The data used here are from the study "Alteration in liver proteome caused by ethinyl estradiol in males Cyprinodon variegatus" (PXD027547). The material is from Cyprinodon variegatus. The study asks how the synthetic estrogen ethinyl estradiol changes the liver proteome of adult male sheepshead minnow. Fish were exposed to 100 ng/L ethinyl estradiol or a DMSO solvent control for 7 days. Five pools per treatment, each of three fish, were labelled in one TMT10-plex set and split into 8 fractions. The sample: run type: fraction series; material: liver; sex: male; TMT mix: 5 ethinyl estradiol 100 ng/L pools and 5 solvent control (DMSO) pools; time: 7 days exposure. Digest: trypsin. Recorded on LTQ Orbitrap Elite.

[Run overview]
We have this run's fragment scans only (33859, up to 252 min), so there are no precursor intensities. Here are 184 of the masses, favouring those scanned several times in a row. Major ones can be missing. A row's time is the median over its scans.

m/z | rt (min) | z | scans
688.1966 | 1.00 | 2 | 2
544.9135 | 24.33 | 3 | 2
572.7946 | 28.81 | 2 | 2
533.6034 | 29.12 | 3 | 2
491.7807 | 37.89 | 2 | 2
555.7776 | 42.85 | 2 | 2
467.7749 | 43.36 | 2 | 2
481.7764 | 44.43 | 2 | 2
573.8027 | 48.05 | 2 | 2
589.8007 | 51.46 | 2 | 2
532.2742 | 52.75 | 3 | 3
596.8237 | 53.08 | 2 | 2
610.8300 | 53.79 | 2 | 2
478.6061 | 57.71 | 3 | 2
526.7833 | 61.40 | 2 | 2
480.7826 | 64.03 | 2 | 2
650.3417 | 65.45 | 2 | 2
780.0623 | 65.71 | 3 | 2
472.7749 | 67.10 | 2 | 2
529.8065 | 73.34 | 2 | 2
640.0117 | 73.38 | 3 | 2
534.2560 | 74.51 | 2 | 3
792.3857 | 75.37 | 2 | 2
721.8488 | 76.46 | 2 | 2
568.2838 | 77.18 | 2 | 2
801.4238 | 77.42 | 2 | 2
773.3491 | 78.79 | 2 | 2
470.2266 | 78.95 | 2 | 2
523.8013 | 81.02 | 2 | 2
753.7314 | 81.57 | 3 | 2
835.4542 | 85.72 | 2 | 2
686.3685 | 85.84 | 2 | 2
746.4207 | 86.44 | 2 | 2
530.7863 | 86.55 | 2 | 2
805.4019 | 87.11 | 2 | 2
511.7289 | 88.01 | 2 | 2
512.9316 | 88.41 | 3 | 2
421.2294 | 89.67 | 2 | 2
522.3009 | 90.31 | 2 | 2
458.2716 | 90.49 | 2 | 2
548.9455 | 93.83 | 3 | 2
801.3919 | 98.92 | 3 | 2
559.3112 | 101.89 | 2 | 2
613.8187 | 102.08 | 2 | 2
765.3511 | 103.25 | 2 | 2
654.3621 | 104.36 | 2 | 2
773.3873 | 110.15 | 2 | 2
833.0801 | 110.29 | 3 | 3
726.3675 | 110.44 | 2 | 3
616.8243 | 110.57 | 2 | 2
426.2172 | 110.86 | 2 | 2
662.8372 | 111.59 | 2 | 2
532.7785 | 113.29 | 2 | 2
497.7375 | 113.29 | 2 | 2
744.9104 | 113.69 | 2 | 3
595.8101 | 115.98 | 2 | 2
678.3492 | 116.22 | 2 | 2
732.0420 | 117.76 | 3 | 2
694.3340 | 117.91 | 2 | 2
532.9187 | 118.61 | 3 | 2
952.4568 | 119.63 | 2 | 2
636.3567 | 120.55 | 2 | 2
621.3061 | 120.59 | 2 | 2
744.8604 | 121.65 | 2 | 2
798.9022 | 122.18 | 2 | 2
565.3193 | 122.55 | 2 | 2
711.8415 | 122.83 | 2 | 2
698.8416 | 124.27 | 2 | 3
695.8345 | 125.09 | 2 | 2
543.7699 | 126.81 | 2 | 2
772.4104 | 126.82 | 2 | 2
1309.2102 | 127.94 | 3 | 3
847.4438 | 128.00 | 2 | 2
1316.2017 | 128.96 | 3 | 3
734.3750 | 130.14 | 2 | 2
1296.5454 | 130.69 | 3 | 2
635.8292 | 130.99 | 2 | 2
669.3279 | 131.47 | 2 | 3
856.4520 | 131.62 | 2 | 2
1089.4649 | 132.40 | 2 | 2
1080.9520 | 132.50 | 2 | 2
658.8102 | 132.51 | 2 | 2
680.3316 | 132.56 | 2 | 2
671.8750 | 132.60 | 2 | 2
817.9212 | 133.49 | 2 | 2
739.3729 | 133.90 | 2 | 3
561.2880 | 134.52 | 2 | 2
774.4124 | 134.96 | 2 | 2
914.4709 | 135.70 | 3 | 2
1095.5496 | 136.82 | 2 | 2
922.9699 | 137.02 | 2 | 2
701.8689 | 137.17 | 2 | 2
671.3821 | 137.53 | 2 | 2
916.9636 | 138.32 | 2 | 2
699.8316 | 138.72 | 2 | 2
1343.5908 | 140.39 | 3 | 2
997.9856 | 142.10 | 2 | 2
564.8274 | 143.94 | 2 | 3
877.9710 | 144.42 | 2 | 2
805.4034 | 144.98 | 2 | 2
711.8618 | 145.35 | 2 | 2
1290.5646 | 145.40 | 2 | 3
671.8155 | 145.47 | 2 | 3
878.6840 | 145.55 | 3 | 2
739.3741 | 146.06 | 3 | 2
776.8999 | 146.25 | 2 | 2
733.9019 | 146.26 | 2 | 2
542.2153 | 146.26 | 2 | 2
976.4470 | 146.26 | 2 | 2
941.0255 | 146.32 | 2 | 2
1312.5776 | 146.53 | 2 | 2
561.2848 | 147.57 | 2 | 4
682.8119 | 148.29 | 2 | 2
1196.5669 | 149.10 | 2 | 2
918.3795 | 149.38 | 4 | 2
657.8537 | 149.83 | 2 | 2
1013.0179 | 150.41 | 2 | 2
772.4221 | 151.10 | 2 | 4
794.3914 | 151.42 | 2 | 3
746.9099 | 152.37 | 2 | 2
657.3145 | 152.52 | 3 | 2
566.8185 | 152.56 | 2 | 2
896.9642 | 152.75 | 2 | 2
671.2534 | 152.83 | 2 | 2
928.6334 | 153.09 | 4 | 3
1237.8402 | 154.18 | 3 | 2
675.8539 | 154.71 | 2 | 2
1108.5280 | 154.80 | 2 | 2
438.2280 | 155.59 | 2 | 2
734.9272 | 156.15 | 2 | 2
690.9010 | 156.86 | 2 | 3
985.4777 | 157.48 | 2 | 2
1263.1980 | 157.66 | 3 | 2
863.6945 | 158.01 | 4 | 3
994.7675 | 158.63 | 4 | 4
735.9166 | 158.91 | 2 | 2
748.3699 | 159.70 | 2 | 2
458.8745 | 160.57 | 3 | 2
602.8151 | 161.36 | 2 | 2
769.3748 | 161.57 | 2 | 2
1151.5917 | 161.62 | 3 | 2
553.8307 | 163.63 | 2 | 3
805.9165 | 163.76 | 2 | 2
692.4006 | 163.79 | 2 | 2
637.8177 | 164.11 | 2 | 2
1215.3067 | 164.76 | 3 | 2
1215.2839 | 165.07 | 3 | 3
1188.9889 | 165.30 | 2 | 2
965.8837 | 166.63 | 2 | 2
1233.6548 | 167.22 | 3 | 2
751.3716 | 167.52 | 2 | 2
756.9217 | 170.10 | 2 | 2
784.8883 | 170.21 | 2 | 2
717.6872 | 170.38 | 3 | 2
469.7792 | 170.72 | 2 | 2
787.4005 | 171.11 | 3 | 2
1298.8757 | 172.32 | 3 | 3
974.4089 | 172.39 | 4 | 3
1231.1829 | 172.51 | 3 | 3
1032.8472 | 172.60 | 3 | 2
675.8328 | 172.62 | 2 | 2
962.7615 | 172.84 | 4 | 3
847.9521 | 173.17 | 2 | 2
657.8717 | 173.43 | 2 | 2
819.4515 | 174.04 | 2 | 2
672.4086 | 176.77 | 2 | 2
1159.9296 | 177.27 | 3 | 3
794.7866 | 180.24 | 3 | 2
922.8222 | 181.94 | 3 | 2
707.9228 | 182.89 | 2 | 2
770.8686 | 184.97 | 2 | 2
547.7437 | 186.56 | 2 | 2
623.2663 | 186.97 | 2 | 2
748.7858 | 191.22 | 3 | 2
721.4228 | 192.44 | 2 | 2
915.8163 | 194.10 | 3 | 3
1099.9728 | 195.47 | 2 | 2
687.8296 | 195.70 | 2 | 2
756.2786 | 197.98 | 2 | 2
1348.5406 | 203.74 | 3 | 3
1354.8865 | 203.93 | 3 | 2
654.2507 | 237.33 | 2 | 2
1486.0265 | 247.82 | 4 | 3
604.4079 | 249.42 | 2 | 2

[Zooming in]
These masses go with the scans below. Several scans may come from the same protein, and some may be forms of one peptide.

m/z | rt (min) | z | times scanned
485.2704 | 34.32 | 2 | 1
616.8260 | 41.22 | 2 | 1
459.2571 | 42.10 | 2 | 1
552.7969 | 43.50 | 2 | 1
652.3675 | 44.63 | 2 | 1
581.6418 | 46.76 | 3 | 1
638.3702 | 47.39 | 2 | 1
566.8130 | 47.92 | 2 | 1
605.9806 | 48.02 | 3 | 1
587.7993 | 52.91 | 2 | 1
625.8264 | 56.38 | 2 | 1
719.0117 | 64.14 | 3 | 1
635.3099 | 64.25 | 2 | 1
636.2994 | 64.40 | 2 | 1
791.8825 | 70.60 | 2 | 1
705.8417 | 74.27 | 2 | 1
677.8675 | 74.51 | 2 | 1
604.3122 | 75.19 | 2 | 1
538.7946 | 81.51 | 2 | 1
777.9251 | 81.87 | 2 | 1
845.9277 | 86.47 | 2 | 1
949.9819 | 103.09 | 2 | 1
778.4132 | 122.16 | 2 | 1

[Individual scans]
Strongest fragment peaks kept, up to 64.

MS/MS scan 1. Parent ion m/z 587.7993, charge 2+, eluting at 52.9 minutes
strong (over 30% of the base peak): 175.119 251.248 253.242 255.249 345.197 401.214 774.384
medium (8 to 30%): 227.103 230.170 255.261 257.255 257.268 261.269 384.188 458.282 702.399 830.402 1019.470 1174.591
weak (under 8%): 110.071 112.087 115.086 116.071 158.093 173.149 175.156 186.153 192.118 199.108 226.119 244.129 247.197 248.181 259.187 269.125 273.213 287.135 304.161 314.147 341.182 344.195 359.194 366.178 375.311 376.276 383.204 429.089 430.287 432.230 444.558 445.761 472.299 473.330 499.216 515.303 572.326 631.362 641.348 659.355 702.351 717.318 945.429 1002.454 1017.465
First choice: (tmt)-DIGGSDPER
Assignment confidence: 99%
Alternative assignments: none found
From: Zgc:152830 (A0A3Q2CDE8)
Marked peaks:
112.09	Imm-R-NH3
158.09	y_1-NH3
175.12	y_1
199.11	int(PE-CO)
227.10	int(PE)
230.17	whole tag
287.14	y_2-NH3
304.16	y_2
345.20	b_1
383.20	y_3-H2O
384.19	y_3-NH3
401.21	y_3
430.29	a_2
458.28	b_2
499.22	y_4-NH3
515.30	b_3
572.33	b_4
631.36	a_5
641.35	b_5-H2O
659.36	b_5
717.32	y_7
774.38	b_6
830.40	y_8
1174.59	parent

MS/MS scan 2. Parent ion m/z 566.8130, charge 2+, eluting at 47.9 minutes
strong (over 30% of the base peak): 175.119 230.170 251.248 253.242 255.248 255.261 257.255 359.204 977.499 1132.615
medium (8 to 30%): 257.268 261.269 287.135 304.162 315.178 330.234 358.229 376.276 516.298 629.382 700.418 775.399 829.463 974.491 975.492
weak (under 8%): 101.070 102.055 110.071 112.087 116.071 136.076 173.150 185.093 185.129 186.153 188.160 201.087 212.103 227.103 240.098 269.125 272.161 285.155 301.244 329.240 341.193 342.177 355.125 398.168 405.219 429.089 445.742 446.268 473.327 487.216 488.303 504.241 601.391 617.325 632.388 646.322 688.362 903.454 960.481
First choice: (tmt)-QSALAEER
Assignment confidence: 99%
Alternative assignments: none found
From: FAS-associated factor 2 (A0A3Q2E4P8)
Marked peaks:
101.07	Imm-Q
102.06	Imm-E
112.09	Imm-R-NH3
175.12	y_1
230.17	whole tag
272.16	int(SAL)
287.14	y_2-NH3
304.16	y_2
330.23	a_1
358.23	b_1
487.22	y_4-NH3
488.30	a_3
504.24	y_4
516.30	b_3
601.39	a_4
617.33	y_5
629.38	b_4
688.36	y_6
700.42	b_5
775.40	y_7
829.46	b_6
1132.62	parent

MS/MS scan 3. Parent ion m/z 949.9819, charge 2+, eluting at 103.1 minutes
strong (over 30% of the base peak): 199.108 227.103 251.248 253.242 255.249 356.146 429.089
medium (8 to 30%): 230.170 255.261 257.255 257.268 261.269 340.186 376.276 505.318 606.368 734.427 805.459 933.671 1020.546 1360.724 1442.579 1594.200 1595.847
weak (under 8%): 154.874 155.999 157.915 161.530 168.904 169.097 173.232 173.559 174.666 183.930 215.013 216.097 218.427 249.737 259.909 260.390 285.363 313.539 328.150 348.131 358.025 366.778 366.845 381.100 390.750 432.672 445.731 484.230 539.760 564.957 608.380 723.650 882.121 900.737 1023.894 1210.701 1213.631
First choice: (ac)-AAPEEPELSQAQTEK(tmt)
Assignment confidence: 90%
Alternative assignments: none found
From: FAS-associated factor 2 (A0A3Q2E4P8)
Marked peaks:
230.17	whole tag
376.28	y_1
505.32	y_2
606.37	y_3
734.43	y_4
805.46	y_5
1020.55	y_7

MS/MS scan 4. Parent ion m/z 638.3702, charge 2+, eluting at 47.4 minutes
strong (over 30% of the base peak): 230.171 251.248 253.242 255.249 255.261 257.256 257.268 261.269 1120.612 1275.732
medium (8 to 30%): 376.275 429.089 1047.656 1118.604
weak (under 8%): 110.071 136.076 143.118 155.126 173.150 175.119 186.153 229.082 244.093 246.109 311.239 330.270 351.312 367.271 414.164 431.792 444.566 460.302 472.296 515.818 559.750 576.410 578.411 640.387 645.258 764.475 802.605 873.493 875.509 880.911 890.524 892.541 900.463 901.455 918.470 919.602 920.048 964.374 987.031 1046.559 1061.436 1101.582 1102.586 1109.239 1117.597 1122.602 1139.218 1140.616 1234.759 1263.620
First choice: (ac)-ADQGEK(tmt)K(tmt)
Assignment confidence: 90%
Alternative assignments: none found
From: Large ribosomal subunit protein uL5 (A0A3Q2DCD6)
Marked peaks:
229.08	b_2
230.17	whole tag
376.28	y_1
414.16	b_4
460.30	y_4++
515.82	y_5-NH3++
900.46	b_6
919.60	y_4
1047.66	y_5
1275.73	parent

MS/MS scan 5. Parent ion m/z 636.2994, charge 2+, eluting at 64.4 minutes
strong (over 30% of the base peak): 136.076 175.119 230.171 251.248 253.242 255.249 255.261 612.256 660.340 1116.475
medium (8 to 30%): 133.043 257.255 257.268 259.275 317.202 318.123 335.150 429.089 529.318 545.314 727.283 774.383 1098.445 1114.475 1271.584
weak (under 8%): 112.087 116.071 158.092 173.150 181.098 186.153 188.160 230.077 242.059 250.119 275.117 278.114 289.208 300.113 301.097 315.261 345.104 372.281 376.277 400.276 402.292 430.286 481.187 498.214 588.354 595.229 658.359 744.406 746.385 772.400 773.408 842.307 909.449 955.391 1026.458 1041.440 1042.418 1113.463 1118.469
First choice: (tmt)-SLDDNYC(cam)R
Assignment confidence: 99%
Alternative assignments: none found
From: Macrophage stimulating 1 (A0A3Q2DW28)
Marked peaks:
112.09	Imm-R-NH3
133.04	Imm-C(cam)
136.08	Imm-Y
158.09	y_1-NH3
175.12	y_1
230.17	whole tag
289.21	a_1
317.20	b_1
318.12	y_2-NH3
335.15	y_2
345.10	int(DDN)
402.29	a_2
430.29	b_2
481.19	y_3-NH3
498.21	y_3
545.31	b_3
595.23	y_4-NH3
612.26	y_4
660.34	b_4
727.28	y_5
746.39	a_5
774.38	b_5
842.31	y_6
955.39	y_7
1271.58	parent

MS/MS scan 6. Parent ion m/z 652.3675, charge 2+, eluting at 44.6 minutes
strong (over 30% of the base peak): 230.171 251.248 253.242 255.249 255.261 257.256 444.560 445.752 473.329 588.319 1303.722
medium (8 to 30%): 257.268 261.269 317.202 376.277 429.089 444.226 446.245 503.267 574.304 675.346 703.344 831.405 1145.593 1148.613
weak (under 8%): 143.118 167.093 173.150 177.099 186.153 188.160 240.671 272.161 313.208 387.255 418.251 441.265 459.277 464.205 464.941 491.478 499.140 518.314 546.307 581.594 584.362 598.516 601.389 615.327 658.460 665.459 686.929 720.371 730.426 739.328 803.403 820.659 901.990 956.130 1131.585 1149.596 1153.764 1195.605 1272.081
First choice: (tmt)-SEGAEQPK(tmt)
Assignment confidence: 99%
Alternative assignments: none found
From: Tyrosine-protein phosphatase non-receptor type (A0A3Q2EGZ2)
Marked peaks:
230.17	whole tag
317.20	b_1
376.28	y_1
418.25	a_2
446.25	b_2
473.33	y_2
503.27	b_3
546.31	a_4
574.30	b_4
584.36	y_3-NH3
601.39	y_3
703.34	b_5
730.43	y_4
831.41	b_6
1303.72	parent

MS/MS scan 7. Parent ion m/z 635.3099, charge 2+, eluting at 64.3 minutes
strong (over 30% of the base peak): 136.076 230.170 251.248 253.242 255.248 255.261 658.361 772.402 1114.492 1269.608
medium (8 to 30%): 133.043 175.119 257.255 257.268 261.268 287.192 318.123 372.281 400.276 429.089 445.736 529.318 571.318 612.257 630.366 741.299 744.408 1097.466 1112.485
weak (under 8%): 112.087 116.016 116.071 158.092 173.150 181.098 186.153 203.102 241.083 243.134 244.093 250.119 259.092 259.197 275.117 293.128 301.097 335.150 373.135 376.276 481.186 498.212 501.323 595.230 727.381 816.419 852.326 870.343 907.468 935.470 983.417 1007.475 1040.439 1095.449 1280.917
First choice: (tmt)-GLEENYC(cam)R
Assignment confidence: 99%
Alternative assignments: none found
From: Macrophage stimulating 1 (A0A3Q2DW28)
Marked peaks:
112.09	Imm-R-NH3
133.04	Imm-C(cam)
136.08	Imm-Y
158.09	y_1-NH3
175.12	y_1
230.17	whole tag
259.20	a_1
287.19	b_1
318.12	y_2-NH3
335.15	y_2
372.28	a_2
373.14	int(EEN)
400.28	b_2
481.19	y_3-NH3
498.21	y_3
501.32	a_3
529.32	b_3
595.23	y_4-NH3
612.26	y_4
630.37	a_4
658.36	b_4
741.30	y_5
744.41	a_5
772.40	b_5
852.33	y_6-H2O
870.34	y_6
907.47	a_6
935.47	b_6
983.42	y_7
1269.61	parent

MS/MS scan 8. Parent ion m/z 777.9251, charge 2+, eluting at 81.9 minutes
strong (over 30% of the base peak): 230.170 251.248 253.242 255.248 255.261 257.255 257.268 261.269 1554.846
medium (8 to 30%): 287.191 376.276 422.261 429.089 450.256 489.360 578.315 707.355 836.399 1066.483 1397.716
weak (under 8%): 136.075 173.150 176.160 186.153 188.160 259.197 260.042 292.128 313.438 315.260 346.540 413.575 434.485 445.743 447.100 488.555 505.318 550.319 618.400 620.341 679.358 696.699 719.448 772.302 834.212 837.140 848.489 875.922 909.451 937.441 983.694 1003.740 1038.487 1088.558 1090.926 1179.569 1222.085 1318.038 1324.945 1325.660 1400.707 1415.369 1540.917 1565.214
First choice: (tmt)-GYQEETELK(tmt)
Assignment confidence: 99%
Alternative assignments: none found
From: Endoplasmic reticulum transmembrane helix translocase (A0A3Q2FBU2)
Marked peaks:
136.08	Imm-Y
230.17	whole tag
259.20	a_1
287.19	b_1
376.28	y_1
422.26	a_2
450.26	b_2
489.36	y_2
550.32	a_3
578.32	b_3
618.40	y_3
679.36	a_4
707.36	b_4
719.45	y_4
836.40	b_5
848.49	y_5
909.45	a_6
937.44	b_6
1038.49	a_7
1066.48	b_7
1088.56	y_7-NH3
1179.57	b_8
1554.85	parent

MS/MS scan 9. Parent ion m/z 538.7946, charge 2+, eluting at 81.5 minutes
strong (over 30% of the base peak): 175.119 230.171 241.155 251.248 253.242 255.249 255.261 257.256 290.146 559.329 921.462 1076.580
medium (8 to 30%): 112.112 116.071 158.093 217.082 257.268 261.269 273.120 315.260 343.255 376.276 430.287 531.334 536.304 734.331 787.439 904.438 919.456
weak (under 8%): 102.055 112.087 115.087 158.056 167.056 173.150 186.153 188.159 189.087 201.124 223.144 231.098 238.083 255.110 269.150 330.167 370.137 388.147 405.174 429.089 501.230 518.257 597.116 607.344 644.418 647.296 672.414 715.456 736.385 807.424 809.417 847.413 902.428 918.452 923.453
First choice: (tmt)-LSELDDR
Assignment confidence: 90%
Alternative assignments: none found
From: Vesicle-associated membrane protein 2 (A0A3Q2GFN9)
Marked peaks:
102.06	Imm-E
112.09	Imm-R-NH3
158.09	y_1-NH3
175.12	y_1
230.17	whole tag
273.12	y_2-NH3
290.15	y_2
315.26	a_1
330.17	int(SEL)
343.26	b_1
388.15	y_3-NH3
405.17	y_3
430.29	b_2
501.23	y_4-NH3
518.26	y_4
531.33	a_3
559.33	b_3
644.42	a_4
647.30	y_5
672.41	b_4
734.33	y_6
787.44	b_5
1076.58	parent

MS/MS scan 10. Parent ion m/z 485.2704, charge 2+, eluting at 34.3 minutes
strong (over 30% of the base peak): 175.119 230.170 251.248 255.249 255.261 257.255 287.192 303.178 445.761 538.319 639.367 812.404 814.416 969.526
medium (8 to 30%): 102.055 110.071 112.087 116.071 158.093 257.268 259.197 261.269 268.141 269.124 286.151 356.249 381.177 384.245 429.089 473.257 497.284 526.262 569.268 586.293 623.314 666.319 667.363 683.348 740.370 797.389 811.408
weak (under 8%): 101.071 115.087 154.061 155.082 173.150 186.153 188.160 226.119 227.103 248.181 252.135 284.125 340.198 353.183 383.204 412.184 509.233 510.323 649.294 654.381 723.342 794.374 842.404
First choice: (tmt)-GPPGEQR
Assignment confidence: 65%
Alternative assignments: anything else (confidence 35%)
From: Dynactin subunit 1 (A0A3Q2CP40), if the peptide is right
Marked peaks:
101.07	Imm-Q
102.06	Imm-E
112.09	Imm-R-NH3
158.09	y_1-NH3
175.12	y_1
230.17	whole tag
252.14	int(PPG)
259.20	a_1
284.13	int(PGE)
286.15	y_2-NH3
287.19	b_1
303.18	y_2
356.25	a_2
381.18	int(PPGE)
384.25	b_2
412.18	int(PGEQ)
509.23	int(PPGEQ)
510.32	a_4
538.32	b_4
569.27	y_5-NH3
586.29	y_5
639.37	a_5
666.32	y_6-NH3
667.36	b_5
683.35	y_6
969.53	parent

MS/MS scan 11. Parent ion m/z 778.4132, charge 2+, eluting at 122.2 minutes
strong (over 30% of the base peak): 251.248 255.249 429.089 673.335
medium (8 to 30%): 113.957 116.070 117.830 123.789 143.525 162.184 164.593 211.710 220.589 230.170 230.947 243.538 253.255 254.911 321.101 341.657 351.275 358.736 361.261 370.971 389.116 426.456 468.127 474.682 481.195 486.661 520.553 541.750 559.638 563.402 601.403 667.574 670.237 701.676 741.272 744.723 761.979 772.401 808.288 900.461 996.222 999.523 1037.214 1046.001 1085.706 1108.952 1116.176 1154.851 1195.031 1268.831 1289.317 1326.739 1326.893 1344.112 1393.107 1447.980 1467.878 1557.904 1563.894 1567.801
First choice: (tmt)-QEGEVQVINVDP
Assignment confidence: 65%
Alternative assignments: anything else (confidence 35%)
From: Pentraxin family member (A0A3Q2FKW4), if the peptide is right
Marked peaks:
116.07	y_1
230.17	whole tag
673.34	b_4
772.40	b_5
900.46	b_6
999.52	b_7

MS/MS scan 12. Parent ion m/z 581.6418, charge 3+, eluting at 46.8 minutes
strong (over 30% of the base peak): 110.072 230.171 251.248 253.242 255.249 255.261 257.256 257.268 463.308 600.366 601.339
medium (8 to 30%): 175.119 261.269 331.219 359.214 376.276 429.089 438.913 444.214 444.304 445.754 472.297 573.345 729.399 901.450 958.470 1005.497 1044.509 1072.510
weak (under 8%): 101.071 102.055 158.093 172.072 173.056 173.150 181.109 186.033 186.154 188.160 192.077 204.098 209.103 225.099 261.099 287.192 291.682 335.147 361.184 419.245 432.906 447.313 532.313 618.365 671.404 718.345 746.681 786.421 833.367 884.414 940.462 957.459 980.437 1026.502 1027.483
First choice: (tmt)-ELEQGDGNAHSK(tmt)
Assignment confidence: 99%
Alternative assignments: none found
From: Pumilio RNA-binding family member 3 (A0A3Q2DTW9)
Marked peaks:
101.07	Imm-Q
102.06	Imm-E
110.07	Imm-H
172.07	int(GN)
173.06	int(GD)
181.11	int(AH-CO)
209.10	int(AH)
225.10	int(HS)
230.17	whole tag
291.68	y_3-H2O++
331.22	a_1
359.21	b_1
376.28	y_1
444.30	a_2
463.31	y_2
472.30	b_2
573.35	a_3
600.37	y_3
601.34	b_3
671.40	y_4
729.40	b_4
786.42	b_5
884.41	b_6-NH3
901.45	b_6
940.46	b_7-H2O
958.47	b_7
1072.51	b_8

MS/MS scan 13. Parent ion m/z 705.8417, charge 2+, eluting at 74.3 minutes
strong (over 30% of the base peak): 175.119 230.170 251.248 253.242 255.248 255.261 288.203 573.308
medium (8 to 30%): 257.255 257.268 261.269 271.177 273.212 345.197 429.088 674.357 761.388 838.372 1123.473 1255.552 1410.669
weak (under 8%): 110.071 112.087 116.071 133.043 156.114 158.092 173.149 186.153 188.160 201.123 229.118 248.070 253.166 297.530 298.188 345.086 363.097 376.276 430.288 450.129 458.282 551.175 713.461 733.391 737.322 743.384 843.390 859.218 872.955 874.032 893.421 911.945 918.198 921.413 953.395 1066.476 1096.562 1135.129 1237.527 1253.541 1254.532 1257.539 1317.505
First choice: (tmt)-DLDTSC(cam)SDIR
Assignment confidence: 99%
Alternative assignments: none found
From: Dynactin subunit 1 (A0A3Q2CP40)
Marked peaks:
112.09	Imm-R-NH3
133.04	Imm-C(cam)
158.09	y_1-NH3
175.12	y_1
230.17	whole tag
271.18	y_2-NH3
288.20	y_2
345.09	int(C(cam)SD-H2O)
345.20	b_1
363.10	int(C(cam)SD)
430.29	a_2
450.13	int(SC(cam)SD)
458.28	b_2
573.31	b_3
674.36	b_4
733.39	a_5
737.32	y_6
743.38	b_5-H2O
761.39	b_5
838.37	y_7
893.42	a_6
921.41	b_6
953.40	y_8
1066.48	y_9
1123.47	b_8
1410.67	parent

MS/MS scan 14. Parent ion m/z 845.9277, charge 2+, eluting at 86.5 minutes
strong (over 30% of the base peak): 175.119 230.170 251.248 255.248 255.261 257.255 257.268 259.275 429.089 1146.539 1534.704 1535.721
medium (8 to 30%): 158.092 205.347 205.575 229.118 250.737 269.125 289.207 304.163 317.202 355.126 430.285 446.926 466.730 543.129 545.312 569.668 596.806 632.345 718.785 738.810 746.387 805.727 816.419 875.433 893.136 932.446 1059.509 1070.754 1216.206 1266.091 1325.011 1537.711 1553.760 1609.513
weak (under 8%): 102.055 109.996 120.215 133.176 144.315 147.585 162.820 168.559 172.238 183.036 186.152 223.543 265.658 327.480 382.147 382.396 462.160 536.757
First choice: (tmt)-SLDSNEGAALAEER
Assignment confidence: 99%
Alternative assignments: none found
From: BCL2 like 13 (A0A3Q2CE81)
Marked peaks:
102.06	Imm-E
158.09	y_1-NH3
175.12	y_1
230.17	whole tag
289.21	a_1
304.16	y_2
317.20	b_1
430.29	b_2
545.31	b_3
632.35	b_4
746.39	b_5
816.42	y_8
875.43	b_6
932.45	b_7
1059.51	y_10
1146.54	y_11

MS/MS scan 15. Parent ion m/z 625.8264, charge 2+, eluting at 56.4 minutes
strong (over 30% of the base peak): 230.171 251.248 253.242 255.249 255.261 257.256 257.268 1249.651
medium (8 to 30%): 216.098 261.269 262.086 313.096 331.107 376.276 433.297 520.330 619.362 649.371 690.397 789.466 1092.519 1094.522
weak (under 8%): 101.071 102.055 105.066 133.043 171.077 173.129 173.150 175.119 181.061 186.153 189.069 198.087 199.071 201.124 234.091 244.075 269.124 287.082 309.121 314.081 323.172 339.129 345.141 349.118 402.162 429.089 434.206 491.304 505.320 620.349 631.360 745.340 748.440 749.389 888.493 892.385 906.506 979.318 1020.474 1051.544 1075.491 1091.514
First choice: (ac)-SSQGTVESGK(tmt)
Assignment confidence: 90%
Alternative assignments: none found
From: Dynactin subunit 1 (A0A3Q2CP40)
Marked peaks:
101.07	Imm-Q
102.06	a_1
199.07	b_2-H2O
230.17	whole tag
345.14	b_3
376.28	y_1
402.16	b_4
433.30	y_2
520.33	y_3
631.36	y_4-H2O
649.37	y_4
748.44	y_5
888.49	y_7-H2O
906.51	y_7

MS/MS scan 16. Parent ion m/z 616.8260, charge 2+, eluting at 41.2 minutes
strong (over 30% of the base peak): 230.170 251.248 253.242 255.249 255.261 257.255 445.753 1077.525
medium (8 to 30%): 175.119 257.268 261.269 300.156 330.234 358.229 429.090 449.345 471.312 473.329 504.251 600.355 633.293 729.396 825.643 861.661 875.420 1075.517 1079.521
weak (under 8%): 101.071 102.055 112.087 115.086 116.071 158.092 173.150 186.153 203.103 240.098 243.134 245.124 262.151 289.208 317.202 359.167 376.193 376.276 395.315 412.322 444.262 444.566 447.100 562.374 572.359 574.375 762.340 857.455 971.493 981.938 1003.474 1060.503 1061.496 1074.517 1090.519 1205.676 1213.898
First choice: (tmt)-QLEEQNSR
Assignment confidence: 99%
Alternative assignments: none found
From: Dynactin subunit 1 (A0A3Q2CP40)
Marked peaks:
101.07	Imm-Q
102.06	Imm-E
112.09	Imm-R-NH3
158.09	y_1-NH3
175.12	y_1
230.17	whole tag
245.12	y_2-NH3
262.15	y_2
330.23	a_1
358.23	b_1
359.17	y_3-NH3
376.19	y_3
471.31	b_2
504.25	y_4
572.36	a_3
600.36	b_3
633.29	y_5
729.40	b_4
762.34	y_6
857.46	b_5
875.42	y_7
971.49	b_6

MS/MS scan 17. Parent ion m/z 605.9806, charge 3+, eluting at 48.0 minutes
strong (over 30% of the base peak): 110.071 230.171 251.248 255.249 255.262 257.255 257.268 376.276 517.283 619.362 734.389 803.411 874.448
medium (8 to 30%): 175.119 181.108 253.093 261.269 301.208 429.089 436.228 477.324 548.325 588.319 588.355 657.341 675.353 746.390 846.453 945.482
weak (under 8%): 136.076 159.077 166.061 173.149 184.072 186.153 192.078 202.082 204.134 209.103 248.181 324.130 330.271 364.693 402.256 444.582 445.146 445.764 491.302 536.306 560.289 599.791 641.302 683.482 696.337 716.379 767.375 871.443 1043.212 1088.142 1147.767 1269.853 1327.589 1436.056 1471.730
First choice: (tmt)-ATDASAGAAHDAGDK(tmt)
Assignment confidence: 99%
Alternative assignments: none found
From: Dynamin-like GTPase OPA1, mitochondrial (A0A3Q2C9K0)
Marked peaks:
110.07	Imm-H
159.08	int(AS)
181.11	int(AH-CO)
209.10	int(AH)
230.17	whole tag
253.09	int(HD)
301.21	b_1
324.13	int(AHD)
376.28	y_1
402.26	b_2
436.23	y_6++
491.30	y_2
517.28	b_3
548.33	y_3
588.32	b_4
619.36	y_4
657.34	b_5-H2O
675.35	b_5
716.38	y_5-H2O
734.39	y_5
746.39	b_6
803.41	b_7
846.45	a_8
871.44	y_6
874.45	b_8
945.48	b_9

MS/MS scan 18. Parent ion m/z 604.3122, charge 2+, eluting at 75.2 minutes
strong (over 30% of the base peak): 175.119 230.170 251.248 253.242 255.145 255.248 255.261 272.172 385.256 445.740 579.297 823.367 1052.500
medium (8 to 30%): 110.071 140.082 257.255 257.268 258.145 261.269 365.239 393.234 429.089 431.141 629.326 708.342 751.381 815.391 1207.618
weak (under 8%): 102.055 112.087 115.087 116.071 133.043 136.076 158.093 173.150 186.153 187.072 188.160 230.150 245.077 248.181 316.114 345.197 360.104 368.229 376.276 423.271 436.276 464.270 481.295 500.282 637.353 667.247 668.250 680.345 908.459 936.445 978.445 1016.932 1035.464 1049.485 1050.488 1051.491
First choice: (tmt)-YADEDIPR
Assignment confidence: 99%
Alternative assignments: none found
From: Filamin-B-like (A0A3Q2DPS8)
Marked peaks:
102.06	Imm-E
112.09	Imm-R-NH3
136.08	Imm-Y
158.09	y_1-NH3
175.12	y_1
230.17	whole tag
255.15	y_2-NH3
272.17	y_2
316.11	int(ADE)
360.10	int(DED)
365.24	a_1
368.23	y_3-NH3
385.26	y_3
393.23	b_1
431.14	int(ADED)
436.28	a_2
464.27	b_2
500.28	y_4
579.30	b_3
629.33	y_5
680.35	a_4
708.34	b_4
815.39	y_7
823.37	b_5
908.46	a_6
936.45	b_6
1207.62	parent

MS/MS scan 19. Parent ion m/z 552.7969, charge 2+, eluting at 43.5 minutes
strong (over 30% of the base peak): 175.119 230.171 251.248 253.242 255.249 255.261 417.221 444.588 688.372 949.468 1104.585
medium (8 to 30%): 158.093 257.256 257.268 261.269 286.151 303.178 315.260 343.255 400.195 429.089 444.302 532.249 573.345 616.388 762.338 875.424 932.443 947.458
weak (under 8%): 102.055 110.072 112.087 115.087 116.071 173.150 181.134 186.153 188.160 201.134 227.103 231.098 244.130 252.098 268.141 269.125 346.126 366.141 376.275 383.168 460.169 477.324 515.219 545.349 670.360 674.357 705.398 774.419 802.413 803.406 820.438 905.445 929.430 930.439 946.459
First choice: (tmt)-ITEDNQR
Assignment confidence: 99%
Alternative assignments: none found
From: Filamin-B-like (A0A3Q2DPS8)
Marked peaks:
102.06	Imm-E
112.09	Imm-R-NH3
158.09	y_1-NH3
175.12	y_1
230.17	whole tag
286.15	y_2-NH3
303.18	y_2
315.26	a_1
343.26	b_1
346.13	int(TED)
400.20	y_3-NH3
417.22	y_3
444.30	b_2
460.17	int(TEDN)
515.22	y_4-NH3
532.25	y_4
545.35	a_3
573.35	b_3
670.36	b_4-H2O
688.37	b_4
762.34	y_6
774.42	a_5
802.41	b_5
1104.59	parent

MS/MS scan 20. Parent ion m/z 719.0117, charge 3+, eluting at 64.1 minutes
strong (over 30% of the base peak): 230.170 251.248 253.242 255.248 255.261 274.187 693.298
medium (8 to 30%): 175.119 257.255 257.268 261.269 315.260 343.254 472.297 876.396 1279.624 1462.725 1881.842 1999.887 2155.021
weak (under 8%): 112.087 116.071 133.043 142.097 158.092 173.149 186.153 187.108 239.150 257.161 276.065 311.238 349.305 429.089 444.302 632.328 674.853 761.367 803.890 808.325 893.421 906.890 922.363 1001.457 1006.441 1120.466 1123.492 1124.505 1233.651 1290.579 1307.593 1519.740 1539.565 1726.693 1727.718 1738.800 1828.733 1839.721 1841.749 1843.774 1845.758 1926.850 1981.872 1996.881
First choice: (tmt)-IEC(cam)EDK(tmt)NDGSC(cam)DVR
Assignment confidence: 99%
Alternative assignments: none found
From: Filamin-B-like (A0A3Q2DPS8)
Marked peaks:
112.09	Imm-R-NH3
133.04	Imm-C(cam)
158.09	y_1-NH3
175.12	y_1
230.17	whole tag
257.16	y_2-NH3
274.19	y_2
315.26	a_1
343.25	b_1
444.30	a_2
472.30	b_2
632.33	b_3
693.30	y_6
761.37	b_4
803.89	b_10++
808.33	y_7
876.40	b_5
906.89	y_13++
922.36	y_8
1233.65	b_6
1279.62	y_9
1462.73	b_8
1519.74	b_9
1881.84	b_12
2155.02	parent

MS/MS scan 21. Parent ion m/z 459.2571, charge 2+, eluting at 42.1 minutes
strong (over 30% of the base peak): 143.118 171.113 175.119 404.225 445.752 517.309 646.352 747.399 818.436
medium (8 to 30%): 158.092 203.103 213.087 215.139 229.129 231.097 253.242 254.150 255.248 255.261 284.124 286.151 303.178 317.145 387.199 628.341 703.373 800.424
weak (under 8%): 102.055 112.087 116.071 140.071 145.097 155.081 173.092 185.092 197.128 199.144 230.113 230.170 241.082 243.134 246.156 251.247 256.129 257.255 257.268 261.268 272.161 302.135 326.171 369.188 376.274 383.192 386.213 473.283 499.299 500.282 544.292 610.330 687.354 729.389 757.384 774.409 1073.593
First choice: VATELTGAR
Assignment confidence: 99%
Alternative assignments: none found
From: Pentraxin family member (A0A3Q2FKW4)
Marked peaks:
102.06	Imm-E
112.09	Imm-R-NH3
143.12	a_2
145.10	int(AT-CO)
155.08	int(AT-H2O)
158.09	y_1-NH3
171.11	b_2
173.09	int(AT)
175.12	y_1
197.13	int(LT-H2O)
203.10	int(TE-CO)
213.09	int(TE-H2O)
215.14	int(LT)
229.13	y_2-NH3
230.11	int(TGA)
231.10	int(TE)
243.13	int(EL)
246.16	y_2
254.15	b_3-H2O
272.16	b_3
284.12	int(ATE-H2O)
286.15	y_3-NH3
302.14	int(ATE)
303.18	y_3
383.19	b_4-H2O
386.21	y_4-H2O
387.20	y_4-NH3
404.23	y_4
499.30	y_5-H2O
500.28	y_5-NH3
517.31	y_5
628.34	y_6-H2O
646.35	y_6
729.39	y_7-H2O
747.40	y_7
800.42	y_8-H2O
818.44	y_8

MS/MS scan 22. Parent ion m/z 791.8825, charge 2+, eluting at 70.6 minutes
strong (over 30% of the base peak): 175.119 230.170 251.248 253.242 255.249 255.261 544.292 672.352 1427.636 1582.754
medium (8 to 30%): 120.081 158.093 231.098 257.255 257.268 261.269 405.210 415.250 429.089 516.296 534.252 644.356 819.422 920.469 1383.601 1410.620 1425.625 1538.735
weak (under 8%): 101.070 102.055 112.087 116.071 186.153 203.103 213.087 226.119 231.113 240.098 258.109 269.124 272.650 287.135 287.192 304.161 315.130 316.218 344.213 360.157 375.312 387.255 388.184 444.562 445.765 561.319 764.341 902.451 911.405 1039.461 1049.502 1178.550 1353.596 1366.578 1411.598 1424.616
First choice: (tmt)-GGAEQFTEETER
Assignment confidence: 99%
Alternative assignments: none found
From: T-complex protein 1 subunit eta (A0A3Q2CMR5)
Marked peaks:
101.07	Imm-Q
102.06	Imm-E
112.09	Imm-R-NH3
120.08	Imm-F
158.09	y_1-NH3
175.12	y_1
230.17	whole tag
240.10	int(GAE-H2O)
258.11	int(GAE)
287.14	y_2-NH3
287.19	b_1
304.16	y_2
316.22	a_2
344.21	b_2
387.26	a_3
388.18	y_3-NH3
405.21	y_3
415.25	b_3
516.30	a_4
534.25	y_4
544.29	b_4
644.36	a_5
672.35	b_5
764.34	y_6
819.42	b_6
902.45	b_7-H2O
911.41	y_7
920.47	b_7
1039.46	y_8
1049.50	b_8
1178.55	b_9
1582.75	parent

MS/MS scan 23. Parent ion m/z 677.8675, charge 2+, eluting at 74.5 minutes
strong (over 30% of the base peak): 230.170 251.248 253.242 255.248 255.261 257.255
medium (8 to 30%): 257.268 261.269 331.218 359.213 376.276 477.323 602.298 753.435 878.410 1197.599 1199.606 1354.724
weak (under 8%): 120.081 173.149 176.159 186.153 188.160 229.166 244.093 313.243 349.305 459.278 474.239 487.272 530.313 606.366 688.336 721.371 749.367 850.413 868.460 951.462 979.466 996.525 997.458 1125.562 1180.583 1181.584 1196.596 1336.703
First choice: (tmt)-EQDFETK(tmt)
Assignment confidence: 99%
Alternative assignments: none found
From: Adenosine kinase (A0A3Q2DBL2)
Marked peaks:
120.08	Imm-F
230.17	whole tag
331.22	a_1
359.21	b_1
376.28	y_1
459.28	a_2
477.32	y_2
487.27	b_2
602.30	b_3
606.37	y_3
721.37	a_4
749.37	b_4
753.44	y_4
850.41	a_5
868.46	y_5
878.41	b_5
951.46	a_6
979.47	b_6
996.53	y_6
1354.72	parent

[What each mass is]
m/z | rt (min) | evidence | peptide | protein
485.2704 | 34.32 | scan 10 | (tmt)-GPPGEQR (uncertain) | Dynactin subunit 1 (A0A3Q2CP40), if the peptide is right
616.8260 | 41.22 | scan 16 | (tmt)-QLEEQNSR | Dynactin subunit 1 (A0A3Q2CP40)
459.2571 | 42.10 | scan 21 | VATELTGAR | Pentraxin family member (A0A3Q2FKW4)
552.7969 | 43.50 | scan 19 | (tmt)-ITEDNQR | Filamin-B-like (A0A3Q2DPS8)
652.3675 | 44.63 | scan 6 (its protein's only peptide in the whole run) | (tmt)-SEGAEQPK(tmt) | Tyrosine-protein phosphatase non-receptor type (A0A3Q2EGZ2) (rests on one peptide)
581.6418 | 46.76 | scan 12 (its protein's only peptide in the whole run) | (tmt)-ELEQGDGNAHSK(tmt) | Pumilio RNA-binding family member 3 (A0A3Q2DTW9) (rests on one peptide)
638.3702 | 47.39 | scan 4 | (ac)-ADQGEK(tmt)K(tmt) | Large ribosomal subunit protein uL5 (A0A3Q2DCD6)
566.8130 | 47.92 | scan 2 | (tmt)-QSALAEER | FAS-associated factor 2 (A0A3Q2E4P8)
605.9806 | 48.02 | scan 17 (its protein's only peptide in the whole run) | (tmt)-ATDASAGAAHDAGDK(tmt) | Dynamin-like GTPase OPA1, mitochondrial (A0A3Q2C9K0) (rests on one peptide)
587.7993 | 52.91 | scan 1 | (tmt)-DIGGSDPER | Zgc:152830 (A0A3Q2CDE8)
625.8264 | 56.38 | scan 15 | (ac)-SSQGTVESGK(tmt) | Dynactin subunit 1 (A0A3Q2CP40)
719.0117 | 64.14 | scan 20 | (tmt)-IEC(cam)EDK(tmt)NDGSC(cam)DVR | Filamin-B-like (A0A3Q2DPS8)
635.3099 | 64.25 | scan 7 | (tmt)-GLEENYC(cam)R | Macrophage stimulating 1 (A0A3Q2DW28)
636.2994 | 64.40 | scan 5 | (tmt)-SLDDNYC(cam)R | Macrophage stimulating 1 (A0A3Q2DW28)
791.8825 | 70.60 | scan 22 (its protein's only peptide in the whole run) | (tmt)-GGAEQFTEETER | T-complex protein 1 subunit eta (A0A3Q2CMR5) (rests on one peptide)
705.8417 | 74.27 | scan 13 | (tmt)-DLDTSC(cam)SDIR | Dynactin subunit 1 (A0A3Q2CP40)
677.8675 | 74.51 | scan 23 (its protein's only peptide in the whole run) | (tmt)-EQDFETK(tmt) | Adenosine kinase (A0A3Q2DBL2) (rests on one peptide)
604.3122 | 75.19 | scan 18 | (tmt)-YADEDIPR | Filamin-B-like (A0A3Q2DPS8)
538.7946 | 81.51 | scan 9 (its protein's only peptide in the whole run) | (tmt)-LSELDDR | Vesicle-associated membrane protein 2 (A0A3Q2GFN9) (rests on one peptide)
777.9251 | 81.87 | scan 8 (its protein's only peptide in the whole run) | (tmt)-GYQEETELK(tmt) | Endoplasmic reticulum transmembrane helix translocase (A0A3Q2FBU2) (rests on one peptide)
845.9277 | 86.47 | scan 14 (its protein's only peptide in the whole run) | (tmt)-SLDSNEGAALAEER | BCL2 like 13 (A0A3Q2CE81) (rests on one peptide)
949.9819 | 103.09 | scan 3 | (ac)-AAPEEPELSQAQTEK(tmt) | FAS-associated factor 2 (A0A3Q2E4P8)
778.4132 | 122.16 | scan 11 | (tmt)-QEGEVQVINVDP (uncertain) | Pentraxin family member (A0A3Q2FKW4), if the peptide is right

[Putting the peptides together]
- Scans 2 and 3: 2 peptides of FAS-associated factor 2 (A0A3Q2E4P8). These scans cover residues 2-16 and 327-334 of its 445 residues.
- Scans 5 and 7: 2 peptides of Macrophage stimulating 1 (A0A3Q2DW28). These scans cover residues 251-258 and 345-352 of its 727 residues.
- Scans 13, 15 and 16: 3 peptides of Dynactin subunit 1 (A0A3Q2CP40). These scans cover residues 2-11, 322-329 and 746-755 of its 1263 residues. Scan 10 may belong here too.
- Scans 18, 19 and 20: 3 peptides of Filamin-B-like (A0A3Q2DPS8). These scans cover residues 594-607, 1289-1296 and 1694-1700 of its 2387 residues.